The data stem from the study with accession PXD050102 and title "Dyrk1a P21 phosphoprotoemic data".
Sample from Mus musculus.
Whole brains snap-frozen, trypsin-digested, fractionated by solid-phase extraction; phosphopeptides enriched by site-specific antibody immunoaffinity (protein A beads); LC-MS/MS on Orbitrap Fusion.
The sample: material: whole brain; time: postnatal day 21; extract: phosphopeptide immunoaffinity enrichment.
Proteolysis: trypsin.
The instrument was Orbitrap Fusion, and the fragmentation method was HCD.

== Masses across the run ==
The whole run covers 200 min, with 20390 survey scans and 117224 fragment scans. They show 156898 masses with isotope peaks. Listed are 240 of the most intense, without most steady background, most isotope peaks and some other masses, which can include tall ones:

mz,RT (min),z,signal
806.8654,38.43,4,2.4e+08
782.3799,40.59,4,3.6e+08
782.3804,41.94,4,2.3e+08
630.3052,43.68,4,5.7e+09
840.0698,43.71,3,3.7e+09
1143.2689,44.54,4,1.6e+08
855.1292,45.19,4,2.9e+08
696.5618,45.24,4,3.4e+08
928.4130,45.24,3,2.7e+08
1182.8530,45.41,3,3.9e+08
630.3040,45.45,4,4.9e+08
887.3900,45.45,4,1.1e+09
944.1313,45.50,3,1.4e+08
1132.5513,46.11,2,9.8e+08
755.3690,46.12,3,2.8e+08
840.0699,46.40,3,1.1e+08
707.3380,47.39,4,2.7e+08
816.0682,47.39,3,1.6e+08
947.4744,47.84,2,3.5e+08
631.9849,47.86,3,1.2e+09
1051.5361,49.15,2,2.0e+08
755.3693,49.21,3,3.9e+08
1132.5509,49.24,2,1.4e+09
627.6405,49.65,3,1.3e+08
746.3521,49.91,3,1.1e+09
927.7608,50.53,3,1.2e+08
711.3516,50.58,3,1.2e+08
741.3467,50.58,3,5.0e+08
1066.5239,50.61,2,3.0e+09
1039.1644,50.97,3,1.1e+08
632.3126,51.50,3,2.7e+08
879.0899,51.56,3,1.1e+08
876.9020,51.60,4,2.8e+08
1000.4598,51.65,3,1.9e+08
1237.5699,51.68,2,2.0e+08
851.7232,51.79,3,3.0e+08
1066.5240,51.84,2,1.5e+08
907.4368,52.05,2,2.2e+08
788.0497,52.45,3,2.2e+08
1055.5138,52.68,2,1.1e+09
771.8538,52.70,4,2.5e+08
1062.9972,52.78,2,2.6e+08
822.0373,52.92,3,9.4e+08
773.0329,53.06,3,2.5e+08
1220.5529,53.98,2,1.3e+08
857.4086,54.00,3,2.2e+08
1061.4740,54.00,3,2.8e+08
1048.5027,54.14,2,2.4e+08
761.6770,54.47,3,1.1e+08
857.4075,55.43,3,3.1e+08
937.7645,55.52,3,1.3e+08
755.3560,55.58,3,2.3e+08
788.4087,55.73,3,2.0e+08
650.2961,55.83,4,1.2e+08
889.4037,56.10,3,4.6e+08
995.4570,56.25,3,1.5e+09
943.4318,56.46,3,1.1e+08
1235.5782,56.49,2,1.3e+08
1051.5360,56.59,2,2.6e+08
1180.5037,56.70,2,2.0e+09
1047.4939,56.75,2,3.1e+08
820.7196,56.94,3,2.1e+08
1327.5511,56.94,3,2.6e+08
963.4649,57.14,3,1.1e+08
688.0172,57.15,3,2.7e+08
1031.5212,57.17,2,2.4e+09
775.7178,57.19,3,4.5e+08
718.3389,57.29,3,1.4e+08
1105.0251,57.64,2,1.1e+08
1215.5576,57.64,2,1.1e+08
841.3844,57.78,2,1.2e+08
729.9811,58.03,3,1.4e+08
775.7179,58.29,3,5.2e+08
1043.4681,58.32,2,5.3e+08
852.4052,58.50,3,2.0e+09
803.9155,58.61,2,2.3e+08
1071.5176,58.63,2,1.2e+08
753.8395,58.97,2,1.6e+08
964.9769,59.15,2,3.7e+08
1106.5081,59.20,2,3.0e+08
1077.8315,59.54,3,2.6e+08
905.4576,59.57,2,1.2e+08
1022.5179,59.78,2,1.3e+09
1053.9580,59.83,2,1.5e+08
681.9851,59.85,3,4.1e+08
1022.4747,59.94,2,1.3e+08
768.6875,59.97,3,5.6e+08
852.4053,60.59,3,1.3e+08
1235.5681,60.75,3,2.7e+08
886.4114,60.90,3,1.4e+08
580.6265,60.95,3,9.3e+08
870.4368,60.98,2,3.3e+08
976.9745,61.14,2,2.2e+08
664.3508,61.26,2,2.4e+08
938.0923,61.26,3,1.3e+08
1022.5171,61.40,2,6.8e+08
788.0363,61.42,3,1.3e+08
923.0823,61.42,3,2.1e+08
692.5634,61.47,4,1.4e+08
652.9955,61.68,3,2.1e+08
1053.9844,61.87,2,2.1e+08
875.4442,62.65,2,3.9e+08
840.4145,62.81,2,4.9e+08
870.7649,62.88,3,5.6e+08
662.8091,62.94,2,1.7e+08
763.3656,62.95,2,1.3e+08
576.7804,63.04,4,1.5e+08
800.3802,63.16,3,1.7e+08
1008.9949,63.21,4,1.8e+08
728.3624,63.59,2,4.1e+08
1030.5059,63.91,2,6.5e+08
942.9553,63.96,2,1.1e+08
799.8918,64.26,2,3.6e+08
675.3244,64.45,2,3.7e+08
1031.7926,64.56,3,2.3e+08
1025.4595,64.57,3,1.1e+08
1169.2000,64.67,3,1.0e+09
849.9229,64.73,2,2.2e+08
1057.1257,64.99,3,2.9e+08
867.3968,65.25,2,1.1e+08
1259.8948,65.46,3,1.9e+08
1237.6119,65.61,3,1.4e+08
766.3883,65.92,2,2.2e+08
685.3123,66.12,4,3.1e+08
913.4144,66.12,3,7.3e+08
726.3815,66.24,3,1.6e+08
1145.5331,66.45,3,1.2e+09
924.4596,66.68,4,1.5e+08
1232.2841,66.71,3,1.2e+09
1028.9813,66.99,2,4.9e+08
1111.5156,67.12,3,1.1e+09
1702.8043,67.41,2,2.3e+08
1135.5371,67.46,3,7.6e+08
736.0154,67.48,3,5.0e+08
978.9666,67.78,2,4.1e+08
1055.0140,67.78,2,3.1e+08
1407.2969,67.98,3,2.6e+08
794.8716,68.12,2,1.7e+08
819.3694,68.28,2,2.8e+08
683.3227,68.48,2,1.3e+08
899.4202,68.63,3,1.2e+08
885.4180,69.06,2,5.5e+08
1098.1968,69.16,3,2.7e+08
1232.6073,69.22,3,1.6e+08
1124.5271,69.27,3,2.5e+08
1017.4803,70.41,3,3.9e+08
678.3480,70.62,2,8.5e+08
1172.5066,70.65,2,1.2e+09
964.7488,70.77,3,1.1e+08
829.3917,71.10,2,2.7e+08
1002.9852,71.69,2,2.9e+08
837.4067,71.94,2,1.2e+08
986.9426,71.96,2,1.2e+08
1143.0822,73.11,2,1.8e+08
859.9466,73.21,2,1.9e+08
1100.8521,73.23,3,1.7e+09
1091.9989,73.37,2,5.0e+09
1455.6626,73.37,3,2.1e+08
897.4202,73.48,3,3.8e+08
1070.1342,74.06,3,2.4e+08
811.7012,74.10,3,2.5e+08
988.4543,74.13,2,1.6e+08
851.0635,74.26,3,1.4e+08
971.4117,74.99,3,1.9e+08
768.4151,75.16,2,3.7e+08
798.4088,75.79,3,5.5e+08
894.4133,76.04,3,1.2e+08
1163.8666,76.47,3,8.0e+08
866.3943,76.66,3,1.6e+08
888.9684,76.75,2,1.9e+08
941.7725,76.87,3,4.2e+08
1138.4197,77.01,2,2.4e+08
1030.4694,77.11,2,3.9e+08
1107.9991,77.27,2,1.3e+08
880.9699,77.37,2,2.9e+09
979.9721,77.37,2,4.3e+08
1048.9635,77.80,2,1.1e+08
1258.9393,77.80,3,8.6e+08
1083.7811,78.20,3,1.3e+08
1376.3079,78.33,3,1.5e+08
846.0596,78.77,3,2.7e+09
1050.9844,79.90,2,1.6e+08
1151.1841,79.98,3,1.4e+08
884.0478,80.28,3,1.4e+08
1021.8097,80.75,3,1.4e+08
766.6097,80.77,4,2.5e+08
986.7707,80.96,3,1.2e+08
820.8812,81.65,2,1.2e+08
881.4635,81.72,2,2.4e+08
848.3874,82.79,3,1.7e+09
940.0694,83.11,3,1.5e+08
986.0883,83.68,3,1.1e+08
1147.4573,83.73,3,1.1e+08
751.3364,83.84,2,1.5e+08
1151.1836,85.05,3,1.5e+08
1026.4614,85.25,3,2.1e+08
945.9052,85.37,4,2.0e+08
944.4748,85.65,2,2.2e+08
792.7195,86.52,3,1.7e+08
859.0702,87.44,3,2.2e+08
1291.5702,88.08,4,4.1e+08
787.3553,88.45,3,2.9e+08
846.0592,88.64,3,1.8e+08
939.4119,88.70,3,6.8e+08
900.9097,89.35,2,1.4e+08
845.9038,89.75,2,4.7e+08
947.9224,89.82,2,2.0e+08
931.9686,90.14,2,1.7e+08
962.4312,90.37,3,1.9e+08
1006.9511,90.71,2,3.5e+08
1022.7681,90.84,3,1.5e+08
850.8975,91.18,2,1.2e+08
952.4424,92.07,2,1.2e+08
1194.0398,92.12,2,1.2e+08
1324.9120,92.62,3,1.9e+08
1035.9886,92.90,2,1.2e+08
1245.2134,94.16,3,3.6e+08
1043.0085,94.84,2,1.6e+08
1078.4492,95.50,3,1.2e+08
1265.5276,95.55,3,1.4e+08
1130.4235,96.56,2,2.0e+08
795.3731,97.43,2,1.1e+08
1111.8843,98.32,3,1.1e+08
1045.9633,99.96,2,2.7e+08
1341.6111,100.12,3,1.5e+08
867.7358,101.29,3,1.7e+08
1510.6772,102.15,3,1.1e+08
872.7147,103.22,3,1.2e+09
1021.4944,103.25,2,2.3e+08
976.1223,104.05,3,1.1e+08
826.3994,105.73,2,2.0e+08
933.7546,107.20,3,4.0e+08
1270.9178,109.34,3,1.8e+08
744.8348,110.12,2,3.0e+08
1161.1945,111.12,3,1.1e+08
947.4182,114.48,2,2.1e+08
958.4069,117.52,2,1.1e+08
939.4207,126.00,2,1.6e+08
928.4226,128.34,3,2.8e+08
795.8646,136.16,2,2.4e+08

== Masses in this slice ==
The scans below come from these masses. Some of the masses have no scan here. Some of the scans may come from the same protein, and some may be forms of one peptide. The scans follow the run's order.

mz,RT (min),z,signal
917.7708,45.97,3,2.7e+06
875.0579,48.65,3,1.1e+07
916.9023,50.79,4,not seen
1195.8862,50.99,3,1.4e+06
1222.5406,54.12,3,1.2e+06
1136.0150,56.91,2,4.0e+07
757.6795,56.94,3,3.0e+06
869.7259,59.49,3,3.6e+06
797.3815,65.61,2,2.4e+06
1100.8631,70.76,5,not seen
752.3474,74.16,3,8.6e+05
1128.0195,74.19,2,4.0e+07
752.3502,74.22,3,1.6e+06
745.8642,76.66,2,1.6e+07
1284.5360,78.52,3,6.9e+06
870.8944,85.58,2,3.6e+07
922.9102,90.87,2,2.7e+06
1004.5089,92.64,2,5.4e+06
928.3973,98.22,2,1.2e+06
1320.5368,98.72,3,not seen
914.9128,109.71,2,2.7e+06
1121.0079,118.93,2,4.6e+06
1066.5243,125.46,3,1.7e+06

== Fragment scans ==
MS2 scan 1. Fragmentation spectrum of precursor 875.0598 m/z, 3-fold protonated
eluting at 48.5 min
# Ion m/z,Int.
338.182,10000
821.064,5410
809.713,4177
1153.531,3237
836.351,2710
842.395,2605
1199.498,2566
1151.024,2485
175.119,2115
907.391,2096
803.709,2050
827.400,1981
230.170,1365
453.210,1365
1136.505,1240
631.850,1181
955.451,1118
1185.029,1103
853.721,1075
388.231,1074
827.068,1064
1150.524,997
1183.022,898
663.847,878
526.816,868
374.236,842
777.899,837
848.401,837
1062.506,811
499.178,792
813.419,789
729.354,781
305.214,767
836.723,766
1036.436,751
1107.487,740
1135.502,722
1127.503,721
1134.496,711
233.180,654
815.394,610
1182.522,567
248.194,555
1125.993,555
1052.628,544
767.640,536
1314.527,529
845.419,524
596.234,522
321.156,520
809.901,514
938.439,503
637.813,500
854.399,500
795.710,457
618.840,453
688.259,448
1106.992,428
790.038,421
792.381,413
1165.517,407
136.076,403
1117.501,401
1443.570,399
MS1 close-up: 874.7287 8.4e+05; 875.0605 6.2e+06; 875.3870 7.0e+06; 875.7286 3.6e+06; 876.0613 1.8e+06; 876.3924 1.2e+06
Annotation: 175.12: y1 +R; 338.18: y2 +Y; 453.21: y3 +D; 836.35: y7; 907.39: y8 +A; 1036.44: y9 +E; 1199.50: y10 +Y; 1314.53: y11 +D; 1443.57: y12 +E; 938.44: y13^2 +K[TMTpro]; 321.16: y2-NH3; 663.85: b6-H3PO4^2; 809.90: b8-H3PO4^2; 845.42: b9-H3PO4^2; 1134.50: b14-H2O^2; 842.40: prec-H3PO4^3; 853.72: prec-CH4SO^3; 499.18: internal PGNDD; 136.08: imm. Y; 305.21: cleaved tag
Ranking:
#1 [TMTpro]-S[Phospho]M[Oxidation]EK[TMTpro]EDYEAPGNDDYR	99%

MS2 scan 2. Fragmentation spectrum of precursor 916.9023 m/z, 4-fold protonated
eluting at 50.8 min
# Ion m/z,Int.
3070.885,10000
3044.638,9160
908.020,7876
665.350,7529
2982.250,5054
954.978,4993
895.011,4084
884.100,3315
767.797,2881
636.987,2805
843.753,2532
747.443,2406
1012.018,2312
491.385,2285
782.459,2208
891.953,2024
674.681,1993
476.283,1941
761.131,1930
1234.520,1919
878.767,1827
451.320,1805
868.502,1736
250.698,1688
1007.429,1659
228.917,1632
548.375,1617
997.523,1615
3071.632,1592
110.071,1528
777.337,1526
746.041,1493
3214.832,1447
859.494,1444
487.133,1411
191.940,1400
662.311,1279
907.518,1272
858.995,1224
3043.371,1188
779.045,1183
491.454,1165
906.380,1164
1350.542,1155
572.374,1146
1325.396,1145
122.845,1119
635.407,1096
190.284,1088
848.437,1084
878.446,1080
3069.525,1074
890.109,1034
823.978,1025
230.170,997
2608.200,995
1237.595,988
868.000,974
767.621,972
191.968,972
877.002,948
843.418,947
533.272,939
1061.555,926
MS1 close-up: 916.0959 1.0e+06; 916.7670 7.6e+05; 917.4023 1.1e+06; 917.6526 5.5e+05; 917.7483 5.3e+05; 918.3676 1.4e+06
Annotation: 533.27: y4; 662.31: y5 +E; 777.34: y6 +D; 906.38: y7 +E; 1007.43: y8 +T; 891.95: b9^2; 1234.52: y11-H3PO4; 954.98: b11-H3PO4^2
Ranking:
#1 [TMTpro]-K[TMTpro]REDEEEEEGS[Phospho]IVNGS[Phospho]TTEDEEQTR	50%
#2 [TMTpro]-K[TMTpro]REDEEEEEGS[Phospho]IVNGST[Phospho]TEDEEQTR	40%

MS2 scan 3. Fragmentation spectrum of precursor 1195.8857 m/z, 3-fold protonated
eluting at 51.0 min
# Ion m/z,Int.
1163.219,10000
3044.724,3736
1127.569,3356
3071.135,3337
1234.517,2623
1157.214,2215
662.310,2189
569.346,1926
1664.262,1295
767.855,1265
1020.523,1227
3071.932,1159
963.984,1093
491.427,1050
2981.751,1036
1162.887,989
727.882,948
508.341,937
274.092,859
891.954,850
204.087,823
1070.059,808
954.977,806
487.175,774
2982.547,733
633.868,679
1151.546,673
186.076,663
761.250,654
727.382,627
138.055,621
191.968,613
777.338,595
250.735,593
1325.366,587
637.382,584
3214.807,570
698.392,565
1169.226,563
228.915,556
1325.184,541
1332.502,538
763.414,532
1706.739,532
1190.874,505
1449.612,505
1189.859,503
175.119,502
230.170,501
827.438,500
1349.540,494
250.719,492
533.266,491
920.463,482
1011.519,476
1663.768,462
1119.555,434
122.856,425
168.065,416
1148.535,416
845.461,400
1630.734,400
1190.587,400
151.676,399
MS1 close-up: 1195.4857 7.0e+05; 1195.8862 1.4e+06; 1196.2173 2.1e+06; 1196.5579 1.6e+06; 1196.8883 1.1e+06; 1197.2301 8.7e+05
Annotation: 175.12: y1 +R; 533.27: y4 +EQT; 662.31: y5 +E; 777.34: y6 +D; 1332.50: y11; 569.35: b4^2; 633.87: b5^2 +E; 698.39: b6^2 +E; 827.44: b8^2 +EE; 891.95: b9^2 +E; 920.46: b10^2 +G; 963.98: b11^2 +S; 1020.52: b12^2 +I; 1070.06: b13^2 +V; 1127.57: b14^2 +N[Deamidated]; 1234.52: y11-H3PO4; 1349.54: y12-H3PO4; 954.98: b11-H2O^2; 1011.52: b12-H2O^2; 1190.59: b16-H3PO4^2; 1163.22: prec-H3PO4^3
Ranking:
#1 [TMTpro]-K[TMTpro]REDEEEEEGSIVN[Deamidated]GS[Phospho]TTEDEEQTR	90%

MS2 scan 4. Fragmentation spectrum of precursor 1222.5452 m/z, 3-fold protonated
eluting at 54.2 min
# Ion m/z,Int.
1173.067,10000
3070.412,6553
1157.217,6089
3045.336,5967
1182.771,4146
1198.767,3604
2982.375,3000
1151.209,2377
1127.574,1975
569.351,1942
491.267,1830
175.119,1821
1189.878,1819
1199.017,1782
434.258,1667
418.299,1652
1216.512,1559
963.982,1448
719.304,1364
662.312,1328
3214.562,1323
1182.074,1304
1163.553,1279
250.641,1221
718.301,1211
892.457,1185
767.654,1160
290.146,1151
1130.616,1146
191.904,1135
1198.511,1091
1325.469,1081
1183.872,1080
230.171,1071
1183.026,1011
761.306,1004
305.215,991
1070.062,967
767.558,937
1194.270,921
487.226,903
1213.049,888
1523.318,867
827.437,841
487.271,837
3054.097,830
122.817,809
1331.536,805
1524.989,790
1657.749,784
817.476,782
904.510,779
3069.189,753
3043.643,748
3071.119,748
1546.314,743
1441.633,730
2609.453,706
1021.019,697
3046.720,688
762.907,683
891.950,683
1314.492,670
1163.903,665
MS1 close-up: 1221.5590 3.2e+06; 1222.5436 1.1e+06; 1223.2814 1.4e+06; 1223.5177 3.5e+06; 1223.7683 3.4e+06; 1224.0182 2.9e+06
Relative to scan 3, the neutral mass is about 79.98 Da heavier. Recurring here: that scan's b4^2, b8^2, b9^2, b11^2, b13^2, b14^2, y1 and y5.
Annotation: 175.12: y1 +R; 662.31: y5; 569.35: b4^2; 762.91: b7^2 +EEE; 827.44: b8^2 +E; 891.95: b9^2 +E; 963.98: b11^2 +GS; 1070.06: b13^2 +IV; 1127.57: b14^2 +N[Deamidated]; 1314.49: y11-H3PO4; 1189.88: prec-H3PO4^3; 305.22: cleaved tag; 892.46: b9^2 13C
Ranking:
#1 [TMTpro]-K[TMTpro]REDEEEEEGSIVN[Deamidated]GS[Phospho]T[Phospho]TEDEEQTR	70%
#2 [TMTpro]-K[TMTpro]REDEEEEEGSIVNGS[Phospho]T[Phospho]TEDEEQTR picked at isotope +1	5%
#3 [TMTpro]-K[TMTpro]REDEEEEEGSIVNGS[Phospho]TT[Phospho]EDEEQTR picked at isotope +1	5%
#4 [TMTpro]-K[TMTpro]REDEEEEEGSIVNGST[Phospho]T[Phospho]EDEEQTR picked at isotope +1	5%

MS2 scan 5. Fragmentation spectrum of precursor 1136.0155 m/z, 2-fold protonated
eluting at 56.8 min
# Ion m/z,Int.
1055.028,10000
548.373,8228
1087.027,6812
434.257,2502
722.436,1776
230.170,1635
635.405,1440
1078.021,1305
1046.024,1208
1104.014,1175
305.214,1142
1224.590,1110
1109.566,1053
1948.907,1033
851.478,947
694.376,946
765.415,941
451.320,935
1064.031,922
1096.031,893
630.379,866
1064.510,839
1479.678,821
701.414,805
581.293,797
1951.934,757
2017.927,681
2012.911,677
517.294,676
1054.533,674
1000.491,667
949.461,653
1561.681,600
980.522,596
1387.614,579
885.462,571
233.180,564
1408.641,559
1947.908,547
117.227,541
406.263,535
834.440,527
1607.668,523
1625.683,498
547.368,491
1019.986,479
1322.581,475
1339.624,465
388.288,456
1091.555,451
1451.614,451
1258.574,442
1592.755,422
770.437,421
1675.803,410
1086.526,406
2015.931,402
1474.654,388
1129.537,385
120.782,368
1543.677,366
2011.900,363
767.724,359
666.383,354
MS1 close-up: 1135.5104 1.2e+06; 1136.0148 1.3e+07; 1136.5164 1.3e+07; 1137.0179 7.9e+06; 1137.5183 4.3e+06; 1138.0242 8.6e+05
Annotation: 451.32: y1 +K[TMTpro]; 548.37: y2 +P; 635.41: y3 +S; 722.44: y4 +S; 851.48: y5 +E; 980.52: y6 +E; 1109.57: y7 +E; 1224.59: y8 +D; 1339.62: y9 +D; 434.26: b1 +[TMTpro]-E; 581.29: b2 +M[Oxidation]; 694.38: b3 +L; 765.42: b4 +A; 1091.56: y7-H2O; 1408.64: y10-H3PO4; 1479.68: y11-H3PO4; 1592.76: y12-H3PO4; 517.29: b2-CH4SO; 630.38: b3-CH4SO; 701.41: b4-CH4SO; 834.44: b5-H3PO4; 949.46: b6-H3PO4; 1322.58: b9-H3PO4; 1451.61: b10-H3PO4; 1625.68: b12-H3PO4; 406.26: a1; 666.38: a3; 1087.03: prec-H3PO4^2; 1104.01: prec-CH4SO^2; 305.21: cleaved tag
Ranking:
#1 [TMTpro]-EM[Oxidation]LAS[Phospho]DDEEESSPK[TMTpro]	99%

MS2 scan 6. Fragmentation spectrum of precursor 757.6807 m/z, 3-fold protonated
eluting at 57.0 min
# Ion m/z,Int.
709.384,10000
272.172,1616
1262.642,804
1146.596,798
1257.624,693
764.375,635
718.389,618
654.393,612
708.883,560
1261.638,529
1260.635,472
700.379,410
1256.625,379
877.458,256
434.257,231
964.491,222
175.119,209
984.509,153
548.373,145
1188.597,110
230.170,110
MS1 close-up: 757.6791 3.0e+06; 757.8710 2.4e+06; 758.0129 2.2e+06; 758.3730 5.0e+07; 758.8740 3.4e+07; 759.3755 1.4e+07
Annotation: 548.37: y2 +PK[TMTpro]; 434.26: b1 +[TMTpro]-E
Ranking:
#1 [TMTpro]-EM[Oxidation]LASDDEEESS[Phospho]PK[TMTpro]	35%
#2 [TMTpro]-EM[Oxidation]LASDDEEES[Phospho]SPK[TMTpro]	15%
#3 [TMTpro]-EM[Oxidation]LAS[Phospho]DDEEESSPK[TMTpro]	10%
#4 another sequence or form	40%

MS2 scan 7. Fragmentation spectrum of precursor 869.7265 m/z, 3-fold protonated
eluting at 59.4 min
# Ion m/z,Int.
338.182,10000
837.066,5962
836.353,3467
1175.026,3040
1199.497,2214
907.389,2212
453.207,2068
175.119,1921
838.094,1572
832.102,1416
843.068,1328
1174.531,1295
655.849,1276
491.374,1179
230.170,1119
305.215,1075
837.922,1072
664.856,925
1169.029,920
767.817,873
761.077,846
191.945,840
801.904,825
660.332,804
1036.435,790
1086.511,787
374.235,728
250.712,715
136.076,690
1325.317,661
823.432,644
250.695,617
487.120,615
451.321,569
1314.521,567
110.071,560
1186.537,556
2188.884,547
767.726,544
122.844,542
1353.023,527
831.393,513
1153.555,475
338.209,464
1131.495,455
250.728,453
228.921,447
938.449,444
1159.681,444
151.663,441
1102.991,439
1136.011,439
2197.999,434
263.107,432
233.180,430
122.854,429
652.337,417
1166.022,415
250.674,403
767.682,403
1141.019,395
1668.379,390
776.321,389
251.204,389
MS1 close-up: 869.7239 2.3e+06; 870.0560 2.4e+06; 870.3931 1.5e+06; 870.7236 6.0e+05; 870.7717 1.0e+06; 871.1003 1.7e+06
Relative to scan 1, the neutral mass is about 16.00 Da lighter. Recurring here: that scan's y1, y2, y3, y7, y8, y9, y10 and y11.
Annotation: 175.12: y1 +R; 338.18: y2 +Y; 453.21: y3 +D; 836.35: y7; 907.39: y8 +A; 1036.44: y9 +E; 1199.50: y10 +Y; 1314.52: y11 +D; 655.85: b6-H3PO4^2; 801.90: b8-H3PO4^2; 1086.51: b14-H3PO4^2; 837.07: prec-H3PO4^3; 136.08: imm. Y; 305.22: cleaved tag
Ranking:
#1 [TMTpro]-S[Phospho]MEK[TMTpro]EDYEAPGNDDYR	99%

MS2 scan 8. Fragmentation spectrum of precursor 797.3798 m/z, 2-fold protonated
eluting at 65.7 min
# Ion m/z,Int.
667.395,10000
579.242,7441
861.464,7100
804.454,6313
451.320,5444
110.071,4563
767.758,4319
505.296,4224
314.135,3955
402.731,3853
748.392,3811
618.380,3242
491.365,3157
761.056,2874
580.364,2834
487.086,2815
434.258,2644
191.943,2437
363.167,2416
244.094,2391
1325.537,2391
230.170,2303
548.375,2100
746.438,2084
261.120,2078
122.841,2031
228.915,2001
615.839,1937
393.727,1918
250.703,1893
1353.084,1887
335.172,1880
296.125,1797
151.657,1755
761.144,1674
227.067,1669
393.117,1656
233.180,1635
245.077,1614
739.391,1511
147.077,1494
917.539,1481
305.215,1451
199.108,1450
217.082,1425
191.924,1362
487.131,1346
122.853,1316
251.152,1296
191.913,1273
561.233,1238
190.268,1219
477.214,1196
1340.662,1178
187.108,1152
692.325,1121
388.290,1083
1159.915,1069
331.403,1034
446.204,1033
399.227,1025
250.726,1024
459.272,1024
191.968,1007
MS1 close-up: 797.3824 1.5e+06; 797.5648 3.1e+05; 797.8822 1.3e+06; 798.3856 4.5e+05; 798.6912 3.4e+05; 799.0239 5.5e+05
Annotation: 147.08: y1 +Q; 261.12: y2 +N; 434.26: b1 +[TMTpro]-E; 505.30: b2 +A; 618.38: b3 +L; 746.44: b4 +Q; 861.46: b5 +D; 244.09: y2-NH3; 305.22: cleaved tag
Ranking:
#1 [TMTpro]-EALQDVEDENQ	90%

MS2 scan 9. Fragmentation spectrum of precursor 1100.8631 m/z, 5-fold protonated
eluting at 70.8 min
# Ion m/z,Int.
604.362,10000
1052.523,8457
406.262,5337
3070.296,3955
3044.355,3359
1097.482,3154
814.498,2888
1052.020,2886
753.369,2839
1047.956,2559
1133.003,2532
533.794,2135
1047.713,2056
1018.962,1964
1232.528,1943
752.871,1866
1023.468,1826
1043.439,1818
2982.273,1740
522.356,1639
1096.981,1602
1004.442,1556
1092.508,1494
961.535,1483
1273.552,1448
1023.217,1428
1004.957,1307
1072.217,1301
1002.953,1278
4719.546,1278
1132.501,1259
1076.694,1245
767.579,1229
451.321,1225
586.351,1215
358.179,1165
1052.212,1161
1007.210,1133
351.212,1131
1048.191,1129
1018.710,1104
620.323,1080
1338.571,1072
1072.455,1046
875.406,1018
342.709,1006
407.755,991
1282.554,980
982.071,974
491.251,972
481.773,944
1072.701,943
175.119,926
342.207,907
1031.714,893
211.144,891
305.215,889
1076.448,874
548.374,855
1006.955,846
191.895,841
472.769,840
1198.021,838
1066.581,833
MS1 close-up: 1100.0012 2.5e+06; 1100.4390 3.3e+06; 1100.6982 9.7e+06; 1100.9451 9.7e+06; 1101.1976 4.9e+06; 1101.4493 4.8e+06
Annotation: none
Ranking: unknown

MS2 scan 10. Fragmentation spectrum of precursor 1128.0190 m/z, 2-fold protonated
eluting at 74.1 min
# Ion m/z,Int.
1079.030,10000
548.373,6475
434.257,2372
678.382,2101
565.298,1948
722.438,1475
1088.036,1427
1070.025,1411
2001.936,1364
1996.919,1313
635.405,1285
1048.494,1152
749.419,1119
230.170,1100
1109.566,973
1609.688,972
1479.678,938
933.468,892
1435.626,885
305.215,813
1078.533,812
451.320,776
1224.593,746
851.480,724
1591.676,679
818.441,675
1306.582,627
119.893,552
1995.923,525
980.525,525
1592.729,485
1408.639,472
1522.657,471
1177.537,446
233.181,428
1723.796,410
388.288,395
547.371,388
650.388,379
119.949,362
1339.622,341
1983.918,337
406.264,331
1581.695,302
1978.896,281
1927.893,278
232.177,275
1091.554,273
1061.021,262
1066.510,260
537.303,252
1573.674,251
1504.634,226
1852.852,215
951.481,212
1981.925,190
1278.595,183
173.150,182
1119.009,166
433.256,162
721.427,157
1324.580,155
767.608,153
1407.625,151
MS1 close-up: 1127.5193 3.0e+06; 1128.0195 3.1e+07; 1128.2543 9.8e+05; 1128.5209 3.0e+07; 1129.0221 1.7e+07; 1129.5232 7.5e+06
Compared with scan 5, the neutral mass is about 15.99 Da lighter. Recurring here: that scan's y2, y3, y4, y5, y6, y7, y8 and y9. Moved by the same mass: scan 5's b2 to 565.30, b3 to 678.38, b4 to 749.42.
Annotation: 451.32: y1 +K[TMTpro]; 548.37: y2 +P; 635.41: y3 +S; 722.44: y4 +S; 851.48: y5 +E; 980.53: y6 +E; 1109.57: y7 +E; 1224.59: y8 +D; 1339.62: y9 +D; 434.26: b1 +[TMTpro]-E; 565.30: b2 +M; 678.38: b3 +L; 749.42: b4 +A; 1091.55: y7-H2O; 1408.64: y10-H3PO4; 1479.68: y11-H3PO4; 1723.80: y13-H3PO4; 818.44: b5-H3PO4; 933.47: b6-H3PO4; 1048.49: b7-H3PO4; 1177.54: b8-H3PO4; 1306.58: b9-H3PO4; 1435.63: b10-H3PO4; 1522.66: b11-H3PO4; 1609.69: b12-H3PO4; 406.26: a1; 537.30: a2; 650.39: a3; 721.43: a4; 1079.03: prec-H3PO4^2; 1119.01: prec-H2O^2; 305.22: cleaved tag
Ranking:
#1 [TMTpro]-EMLAS[Phospho]DDEEESSPK[TMTpro]	99%

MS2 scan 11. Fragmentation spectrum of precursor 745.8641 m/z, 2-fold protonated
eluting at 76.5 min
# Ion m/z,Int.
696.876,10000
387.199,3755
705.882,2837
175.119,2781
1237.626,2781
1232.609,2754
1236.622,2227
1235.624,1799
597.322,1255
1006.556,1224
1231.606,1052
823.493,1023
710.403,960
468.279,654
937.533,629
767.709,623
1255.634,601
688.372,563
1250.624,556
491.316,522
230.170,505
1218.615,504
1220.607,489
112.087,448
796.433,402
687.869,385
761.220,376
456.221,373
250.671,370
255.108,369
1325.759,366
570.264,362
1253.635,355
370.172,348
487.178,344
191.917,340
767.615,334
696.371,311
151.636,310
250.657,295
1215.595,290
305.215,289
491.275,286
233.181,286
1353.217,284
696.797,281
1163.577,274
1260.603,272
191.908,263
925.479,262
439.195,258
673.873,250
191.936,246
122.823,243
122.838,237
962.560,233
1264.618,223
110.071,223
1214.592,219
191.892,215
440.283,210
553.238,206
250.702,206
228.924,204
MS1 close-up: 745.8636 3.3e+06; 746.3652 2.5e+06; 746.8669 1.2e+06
Annotation: 175.12: y1 +R; 387.20: y3 +PD; 468.28: b1 +[TMTpro]-Y; 597.32: b2 +E; 710.40: b3 +I; 823.49: b4 +L; 937.53: b5 +N; 370.17: y3-NH3; 456.22: y4-H3PO4; 570.26: y5-H3PO4; 796.43: y7-H3PO4; 439.20: y7-NH3^2; 925.48: y8-H3PO4; 1006.56: b6-H3PO4; 440.28: a1; 696.88: prec-H3PO4^2; 112.09: imm. R-NH3; 305.22: cleaved tag
Ranking:
#1 [TMTpro]-YEILNS[Phospho]PDR	99%

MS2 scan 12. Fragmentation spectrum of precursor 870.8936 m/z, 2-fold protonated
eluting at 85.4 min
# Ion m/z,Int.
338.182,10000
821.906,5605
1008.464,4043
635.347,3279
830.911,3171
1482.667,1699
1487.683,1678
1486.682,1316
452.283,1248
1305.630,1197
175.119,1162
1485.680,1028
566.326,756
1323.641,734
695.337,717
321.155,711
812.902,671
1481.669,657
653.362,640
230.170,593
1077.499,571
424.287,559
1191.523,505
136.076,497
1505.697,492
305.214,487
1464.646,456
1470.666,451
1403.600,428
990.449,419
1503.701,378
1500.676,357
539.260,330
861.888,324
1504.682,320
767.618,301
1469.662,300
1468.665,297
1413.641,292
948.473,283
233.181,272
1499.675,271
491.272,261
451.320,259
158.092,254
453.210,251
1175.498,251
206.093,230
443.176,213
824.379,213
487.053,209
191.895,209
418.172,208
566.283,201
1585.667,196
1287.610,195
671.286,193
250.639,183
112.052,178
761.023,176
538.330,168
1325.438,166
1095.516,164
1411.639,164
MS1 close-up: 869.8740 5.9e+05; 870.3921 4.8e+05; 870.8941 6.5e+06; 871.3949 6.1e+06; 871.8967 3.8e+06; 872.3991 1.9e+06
Annotation: 175.12: y1 +R; 338.18: y2 +Y; 453.21: y3 +D; 695.34: y5 +EL; 824.38: y6 +E; 1008.46: y8 +PS; 452.28: b1 +[TMTpro]-F; 566.33: b2 +N; 1175.50: b7; 1403.60: b9 +LD; 158.09: y1-NH3; 321.16: y2-NH3; 990.45: y8-H2O; 1191.52: y10-H3PO4; 635.35: b3-H3PO4; 948.47: b6-H3PO4; 1305.63: b9-H3PO4; 424.29: a1; 538.33: a2; 821.91: prec-H3PO4^2; 861.89: prec-H2O^2; 443.18: internal PSEE; 671.29: internal PSEELD; 136.08: imm. Y; 305.21: cleaved tag
Ranking:
#1 [TMTpro]-FNS[Phospho]PSEELDYR	95%

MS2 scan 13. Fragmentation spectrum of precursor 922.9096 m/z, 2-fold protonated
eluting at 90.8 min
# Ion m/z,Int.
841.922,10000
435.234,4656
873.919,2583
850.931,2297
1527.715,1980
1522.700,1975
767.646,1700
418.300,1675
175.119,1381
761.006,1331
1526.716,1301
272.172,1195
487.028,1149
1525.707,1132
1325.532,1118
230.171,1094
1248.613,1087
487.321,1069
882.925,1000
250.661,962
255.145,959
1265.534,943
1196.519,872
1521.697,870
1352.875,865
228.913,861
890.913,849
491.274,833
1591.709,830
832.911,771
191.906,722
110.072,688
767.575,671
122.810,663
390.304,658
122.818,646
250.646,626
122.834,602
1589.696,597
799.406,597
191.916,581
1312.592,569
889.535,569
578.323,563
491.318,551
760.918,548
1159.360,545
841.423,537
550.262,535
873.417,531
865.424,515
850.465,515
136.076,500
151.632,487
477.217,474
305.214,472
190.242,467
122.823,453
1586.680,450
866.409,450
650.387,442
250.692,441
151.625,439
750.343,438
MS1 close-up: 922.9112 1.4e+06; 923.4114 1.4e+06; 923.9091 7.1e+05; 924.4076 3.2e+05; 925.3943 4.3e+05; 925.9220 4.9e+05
Annotation: 175.12: y1 +R; 272.17: y2 +P; 435.23: y3 +Y; 550.26: y4 +D; 750.34: y6 +AE; 418.30: b1 +[TMTpro]-L; 255.15: y2-NH3; 1196.52: y10-CH4SO; 487.32: b2-H3PO4; 650.39: b3-H3PO4; 850.47: b5-H3PO4; 390.30: a1; 873.92: prec-H3PO4^2; 890.91: prec-CH4SO^2; 136.08: imm. Y; 305.21: cleaved tag
Ranking:
#1 [TMTpro]-LS[Phospho]YAEM[Oxidation]AEDYPR	99%

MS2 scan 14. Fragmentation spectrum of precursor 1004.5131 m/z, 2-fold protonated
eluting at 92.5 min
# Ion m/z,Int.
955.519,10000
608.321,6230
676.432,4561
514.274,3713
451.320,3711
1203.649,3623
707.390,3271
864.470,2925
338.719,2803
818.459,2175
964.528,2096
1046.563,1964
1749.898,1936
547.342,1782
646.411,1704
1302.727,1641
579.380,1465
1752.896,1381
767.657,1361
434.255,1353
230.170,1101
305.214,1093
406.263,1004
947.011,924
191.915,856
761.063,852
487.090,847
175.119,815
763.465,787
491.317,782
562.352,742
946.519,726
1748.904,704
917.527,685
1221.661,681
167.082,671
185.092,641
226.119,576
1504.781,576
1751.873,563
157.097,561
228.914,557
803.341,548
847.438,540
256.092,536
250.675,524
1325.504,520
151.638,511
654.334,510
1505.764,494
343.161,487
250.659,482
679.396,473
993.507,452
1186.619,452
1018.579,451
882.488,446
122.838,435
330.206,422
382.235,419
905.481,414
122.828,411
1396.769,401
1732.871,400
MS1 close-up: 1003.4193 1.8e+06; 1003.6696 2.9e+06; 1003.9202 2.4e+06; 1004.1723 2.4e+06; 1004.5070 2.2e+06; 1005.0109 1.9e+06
Annotation: 175.12: y1 +R; 514.27: y4 +PNQ; 406.26: b1 +[TMTpro]-T; 608.32: b3 +SD; 707.39: b4 +V; 917.53: b6 +PL; 1046.56: b7 +E; 654.33: y6-H3PO4; 864.47: y8-H3PO4; 993.51: y9-H3PO4; 1203.65: y11-H3PO4; 1302.73: y12-H3PO4; 1504.78: y14-H3PO4; 1396.77: b11-H3PO4; 679.40: a4; 1018.58: a7; 955.52: prec-H3PO4^2; 305.21: cleaved tag
Ranking:
#1 [TMTpro]-TSDVPLEPLAS[Phospho]PNQR	99%

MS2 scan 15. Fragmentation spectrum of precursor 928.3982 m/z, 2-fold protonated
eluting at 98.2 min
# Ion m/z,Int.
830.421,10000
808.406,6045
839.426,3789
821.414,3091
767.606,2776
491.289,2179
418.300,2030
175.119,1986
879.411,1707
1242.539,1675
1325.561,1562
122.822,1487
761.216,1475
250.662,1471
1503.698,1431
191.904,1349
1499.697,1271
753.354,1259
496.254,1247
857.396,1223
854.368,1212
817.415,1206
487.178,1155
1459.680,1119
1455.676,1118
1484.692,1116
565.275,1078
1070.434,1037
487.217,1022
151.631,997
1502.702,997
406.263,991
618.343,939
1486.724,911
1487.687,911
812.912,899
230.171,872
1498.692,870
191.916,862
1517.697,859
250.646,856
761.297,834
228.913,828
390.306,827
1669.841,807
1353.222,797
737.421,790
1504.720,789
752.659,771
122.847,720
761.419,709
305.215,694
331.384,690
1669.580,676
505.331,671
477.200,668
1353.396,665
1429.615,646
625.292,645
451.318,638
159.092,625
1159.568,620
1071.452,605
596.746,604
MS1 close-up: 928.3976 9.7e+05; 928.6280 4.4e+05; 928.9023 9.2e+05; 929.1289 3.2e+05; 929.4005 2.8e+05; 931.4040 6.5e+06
Annotation: 175.12: y1 +R; 496.25: y4 +FSS; 625.29: y5 +E; 753.35: y6 +Q; 418.30: b1 +[TMTpro]-L; 505.33: b2 +S; 737.42: b4-H3PO4; 390.31: a1; 879.41: prec-H3PO4^2; 305.22: cleaved tag
Ranking:
#1 [TMTpro]-LSYS[Phospho]TS[Phospho]QEFSSR	45%
#2 [TMTpro]-LSYS[Phospho]T[Phospho]SQEFSSR	15%
#3 [TMTpro]-LSYST[Phospho]S[Phospho]QEFSSR	10%
#4 another sequence or form	30%

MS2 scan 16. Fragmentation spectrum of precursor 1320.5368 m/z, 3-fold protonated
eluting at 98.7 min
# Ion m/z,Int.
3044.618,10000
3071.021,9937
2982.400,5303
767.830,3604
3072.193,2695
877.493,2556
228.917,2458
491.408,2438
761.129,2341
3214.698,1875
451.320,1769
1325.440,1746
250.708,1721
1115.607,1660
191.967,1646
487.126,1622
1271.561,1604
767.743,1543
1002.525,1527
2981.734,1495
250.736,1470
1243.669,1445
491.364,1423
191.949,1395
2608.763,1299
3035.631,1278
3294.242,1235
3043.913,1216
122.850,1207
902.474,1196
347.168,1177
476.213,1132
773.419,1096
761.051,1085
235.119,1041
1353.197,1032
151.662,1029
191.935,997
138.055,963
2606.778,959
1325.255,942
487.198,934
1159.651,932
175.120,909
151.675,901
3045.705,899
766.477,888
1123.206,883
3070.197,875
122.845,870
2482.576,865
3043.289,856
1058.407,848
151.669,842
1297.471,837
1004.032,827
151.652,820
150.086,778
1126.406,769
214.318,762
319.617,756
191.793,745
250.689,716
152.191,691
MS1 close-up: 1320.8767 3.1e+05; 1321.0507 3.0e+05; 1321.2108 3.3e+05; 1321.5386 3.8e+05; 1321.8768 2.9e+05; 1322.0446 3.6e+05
Annotation: none
Ranking: not identified

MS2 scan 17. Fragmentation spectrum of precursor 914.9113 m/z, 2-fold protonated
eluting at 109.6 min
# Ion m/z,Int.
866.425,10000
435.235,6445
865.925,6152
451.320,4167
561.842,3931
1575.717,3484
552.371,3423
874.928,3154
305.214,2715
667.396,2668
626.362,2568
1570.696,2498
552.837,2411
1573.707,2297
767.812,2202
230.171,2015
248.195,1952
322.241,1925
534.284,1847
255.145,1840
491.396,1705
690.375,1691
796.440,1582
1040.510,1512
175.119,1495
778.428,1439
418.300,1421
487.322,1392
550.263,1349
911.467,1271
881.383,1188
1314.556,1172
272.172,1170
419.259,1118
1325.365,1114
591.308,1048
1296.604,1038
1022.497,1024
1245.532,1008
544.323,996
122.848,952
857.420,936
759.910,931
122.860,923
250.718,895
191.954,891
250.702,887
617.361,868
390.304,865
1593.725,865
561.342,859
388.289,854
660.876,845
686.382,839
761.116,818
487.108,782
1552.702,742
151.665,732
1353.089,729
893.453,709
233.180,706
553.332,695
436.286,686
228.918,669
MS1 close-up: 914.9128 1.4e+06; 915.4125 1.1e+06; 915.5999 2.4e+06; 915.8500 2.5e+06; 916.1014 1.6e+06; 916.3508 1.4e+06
Against scan 13, this peptide measures about 16.00 Da lighter. Shared peaks include scan 13's b1, y1, y2, y3 and y4.
Annotation: 175.12: y1 +R; 272.17: y2 +P; 435.24: y3 +Y; 550.26: y4 +D; 881.38: y7 +MAE; 418.30: b1 +[TMTpro]-L; 255.15: y2-NH3; 487.32: b2-H3PO4; 1296.60: b9-H3PO4; 390.30: a1; 865.93: prec-H3PO4^2; 305.21: cleaved tag; 866.43: prec-H3PO4^2 13C
Ranking:
#1 [TMTpro]-LS[Phospho]YAEMAEDYPR	95%

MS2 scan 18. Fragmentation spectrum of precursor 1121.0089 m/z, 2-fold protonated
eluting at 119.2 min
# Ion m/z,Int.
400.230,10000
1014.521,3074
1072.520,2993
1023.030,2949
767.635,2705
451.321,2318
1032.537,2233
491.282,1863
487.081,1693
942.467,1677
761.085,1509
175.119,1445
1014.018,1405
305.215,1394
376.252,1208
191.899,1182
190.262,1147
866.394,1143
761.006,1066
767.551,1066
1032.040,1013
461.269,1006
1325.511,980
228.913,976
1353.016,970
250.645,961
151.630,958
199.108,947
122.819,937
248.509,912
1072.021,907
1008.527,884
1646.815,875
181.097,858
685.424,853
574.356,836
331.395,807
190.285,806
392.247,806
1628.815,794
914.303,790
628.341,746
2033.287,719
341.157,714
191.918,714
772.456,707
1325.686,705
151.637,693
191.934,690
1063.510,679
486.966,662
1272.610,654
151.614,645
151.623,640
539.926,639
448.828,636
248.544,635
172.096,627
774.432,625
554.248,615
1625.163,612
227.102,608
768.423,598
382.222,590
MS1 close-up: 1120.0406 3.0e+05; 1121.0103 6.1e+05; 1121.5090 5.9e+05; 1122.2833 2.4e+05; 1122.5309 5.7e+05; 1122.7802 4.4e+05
Annotation: none
Ranking: not identified

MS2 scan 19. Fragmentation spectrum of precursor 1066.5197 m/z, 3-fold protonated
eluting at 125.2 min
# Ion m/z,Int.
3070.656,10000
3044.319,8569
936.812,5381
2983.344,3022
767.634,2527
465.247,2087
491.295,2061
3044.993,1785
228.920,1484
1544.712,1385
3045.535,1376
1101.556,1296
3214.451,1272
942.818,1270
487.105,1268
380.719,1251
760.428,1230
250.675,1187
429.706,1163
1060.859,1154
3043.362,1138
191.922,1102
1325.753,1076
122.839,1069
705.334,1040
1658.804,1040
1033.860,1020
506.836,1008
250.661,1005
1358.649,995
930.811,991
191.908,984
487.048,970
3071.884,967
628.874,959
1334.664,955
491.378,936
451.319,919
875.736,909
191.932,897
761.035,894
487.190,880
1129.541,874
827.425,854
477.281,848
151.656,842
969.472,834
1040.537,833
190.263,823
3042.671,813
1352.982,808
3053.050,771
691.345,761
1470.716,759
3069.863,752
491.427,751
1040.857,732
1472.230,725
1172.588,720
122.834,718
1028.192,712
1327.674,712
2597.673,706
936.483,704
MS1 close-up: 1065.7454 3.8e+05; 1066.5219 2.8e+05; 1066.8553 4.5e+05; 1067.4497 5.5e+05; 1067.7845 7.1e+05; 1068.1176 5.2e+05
Annotation: 1129.54: y9; 1358.65: y11 +TQ; 1544.71: y13 +GE; 429.71: b4^2; 827.43: b11^2; 760.43: b4-H3PO4; 380.72: b4-H3PO4^2; 705.33: b9-H2O^2; 1033.86: prec-H3PO4^3; 1060.86: prec-NH3^3
Ranking:
#1 [TMTpro]-ESRT[Phospho]PEELTILGETQEEEDEILPR	45%
#2 [TMTpro]-ES[Phospho]RTPEELTILGETQEEEDEILPR	15%
#3 another sequence or form	40%

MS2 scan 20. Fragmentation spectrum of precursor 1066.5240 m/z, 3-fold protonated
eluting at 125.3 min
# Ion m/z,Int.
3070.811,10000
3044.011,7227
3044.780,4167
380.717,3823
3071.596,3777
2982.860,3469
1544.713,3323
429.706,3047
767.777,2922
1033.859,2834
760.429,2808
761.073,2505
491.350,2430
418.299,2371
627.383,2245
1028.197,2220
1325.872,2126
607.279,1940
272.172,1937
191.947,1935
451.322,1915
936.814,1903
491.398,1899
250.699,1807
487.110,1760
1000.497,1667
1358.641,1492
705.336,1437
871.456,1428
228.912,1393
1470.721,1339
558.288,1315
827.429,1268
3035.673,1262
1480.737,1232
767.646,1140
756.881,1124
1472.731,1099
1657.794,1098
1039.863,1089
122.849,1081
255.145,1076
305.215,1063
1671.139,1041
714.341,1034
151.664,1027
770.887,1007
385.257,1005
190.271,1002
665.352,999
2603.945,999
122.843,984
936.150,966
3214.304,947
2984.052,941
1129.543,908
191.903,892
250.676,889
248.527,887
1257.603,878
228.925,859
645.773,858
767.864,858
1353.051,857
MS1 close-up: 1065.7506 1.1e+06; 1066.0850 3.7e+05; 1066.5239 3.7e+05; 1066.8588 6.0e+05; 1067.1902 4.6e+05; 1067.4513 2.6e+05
Annotation: 272.17: y2 +PR; 385.26: y3 +L; 627.38: y5 +EI; 871.46: y7 +ED; 1000.50: y8 +E; 1129.54: y9 +E; 1257.60: y10 +Q; 1358.64: y11 +T; 1544.71: y13 +GE; 1657.79: y14 +L; 429.71: b4^2; 607.28: b7^2 +PEE; 714.34: b9^2 +LT; 770.89: b10^2 +I; 827.43: b11^2 +L; 255.15: y2-NH3; 760.43: b4-H3PO4; 380.72: b4-H3PO4^2; 558.29: b7-H3PO4^2; 665.35: b9-H3PO4^2; 705.34: b9-H2O^2; 1033.86: prec-H3PO4^3; 305.22: cleaved tag
Ranking:
#1 [TMTpro]-ESRT[Phospho]PEELTILGETQEEEDEILPR	85%
#2 [TMTpro]-ES[Phospho]RTPEELTILGETQEEEDEILPR	10%

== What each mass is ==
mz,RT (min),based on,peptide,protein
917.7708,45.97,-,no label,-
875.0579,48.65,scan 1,[TMTpro]-S[Phospho]M[Oxidation]EK[TMTpro]EDYEAPGNDDYR,Fam171a1
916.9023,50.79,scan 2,[TMTpro]-K[TMTpro]REDEEEEEGS[Phospho]IVNGS[Phospho]TTEDEEQTR (site uncertain),Nexn
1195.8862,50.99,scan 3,[TMTpro]-K[TMTpro]REDEEEEEGSIVN[Deamidated]GS[Phospho]TTEDEEQTR,Nexn
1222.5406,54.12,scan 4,[TMTpro]-K[TMTpro]REDEEEEEGSIVN[Deamidated]GS[Phospho]T[Phospho]TEDEEQTR (modification uncertain),Nexn
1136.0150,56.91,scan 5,[TMTpro]-EM[Oxidation]LAS[Phospho]DDEEESSPK[TMTpro],Nexn
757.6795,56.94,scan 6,[TMTpro]-EM[Oxidation]LASDDEEESS[Phospho]PK[TMTpro] (only a guess),"Nexn, if the peptide is right"
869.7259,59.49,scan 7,[TMTpro]-S[Phospho]MEK[TMTpro]EDYEAPGNDDYR,Fam171a1
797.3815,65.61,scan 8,[TMTpro]-EALQDVEDENQ,Ywhae
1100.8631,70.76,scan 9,no label,-
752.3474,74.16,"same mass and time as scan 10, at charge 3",[TMTpro]-EMLAS[Phospho]DDEEESSPK[TMTpro],Nexn
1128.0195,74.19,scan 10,[TMTpro]-EMLAS[Phospho]DDEEESSPK[TMTpro],Nexn
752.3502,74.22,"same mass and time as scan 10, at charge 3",[TMTpro]-EMLAS[Phospho]DDEEESSPK[TMTpro],Nexn
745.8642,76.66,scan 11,[TMTpro]-YEILNS[Phospho]PDR,Ywhae
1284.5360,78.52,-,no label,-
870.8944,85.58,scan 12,[TMTpro]-FNS[Phospho]PSEELDYR,Tacc2
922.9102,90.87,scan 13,[TMTpro]-LS[Phospho]YAEM[Oxidation]AEDYPR,Clcn6
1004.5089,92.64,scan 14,[TMTpro]-TSDVPLEPLAS[Phospho]PNQR,Fam171a1
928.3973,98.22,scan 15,[TMTpro]-LSYS[Phospho]TS[Phospho]QEFSSR (only a guess),"Fam171a1, if the peptide is right"
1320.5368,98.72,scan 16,no label,-
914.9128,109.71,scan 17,[TMTpro]-LS[Phospho]YAEMAEDYPR,Clcn6
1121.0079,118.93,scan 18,no label,-
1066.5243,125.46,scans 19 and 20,[TMTpro]-ESRT[Phospho]PEELTILGETQEEEDEILPR (site uncertain),Clcn6

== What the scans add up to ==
- Scans 1, 7 and 14: 2 peptides of Family with sequence similarity 171, member A1 (Fam171a1, A2ATK9). These scans cover residues 471-486 and 839-853 of its 892 residues. Scan 15 may belong here too.
- Scans 2, 3, 4, 5 and 10: 2 peptides of Nexilin (Nexn, Q7TPW1). These scans cover residues 12-25 and 485-509 of its 607 residues. Scan 6 may belong here too.
- Scans 8 and 11: 2 peptides of 14-3-3 protein epsilon (Ywhae, P62259). These scans cover residues 182-190 and 245-255 of its 255 residues.
- Scans 13, 17 and 20: 2 peptides of H(+)/Cl(-) exchange transporter 6 (Clcn6, O35454). These scans cover residues 22-45 and 773-784 of its 870 residues. Scan 19 may belong here too.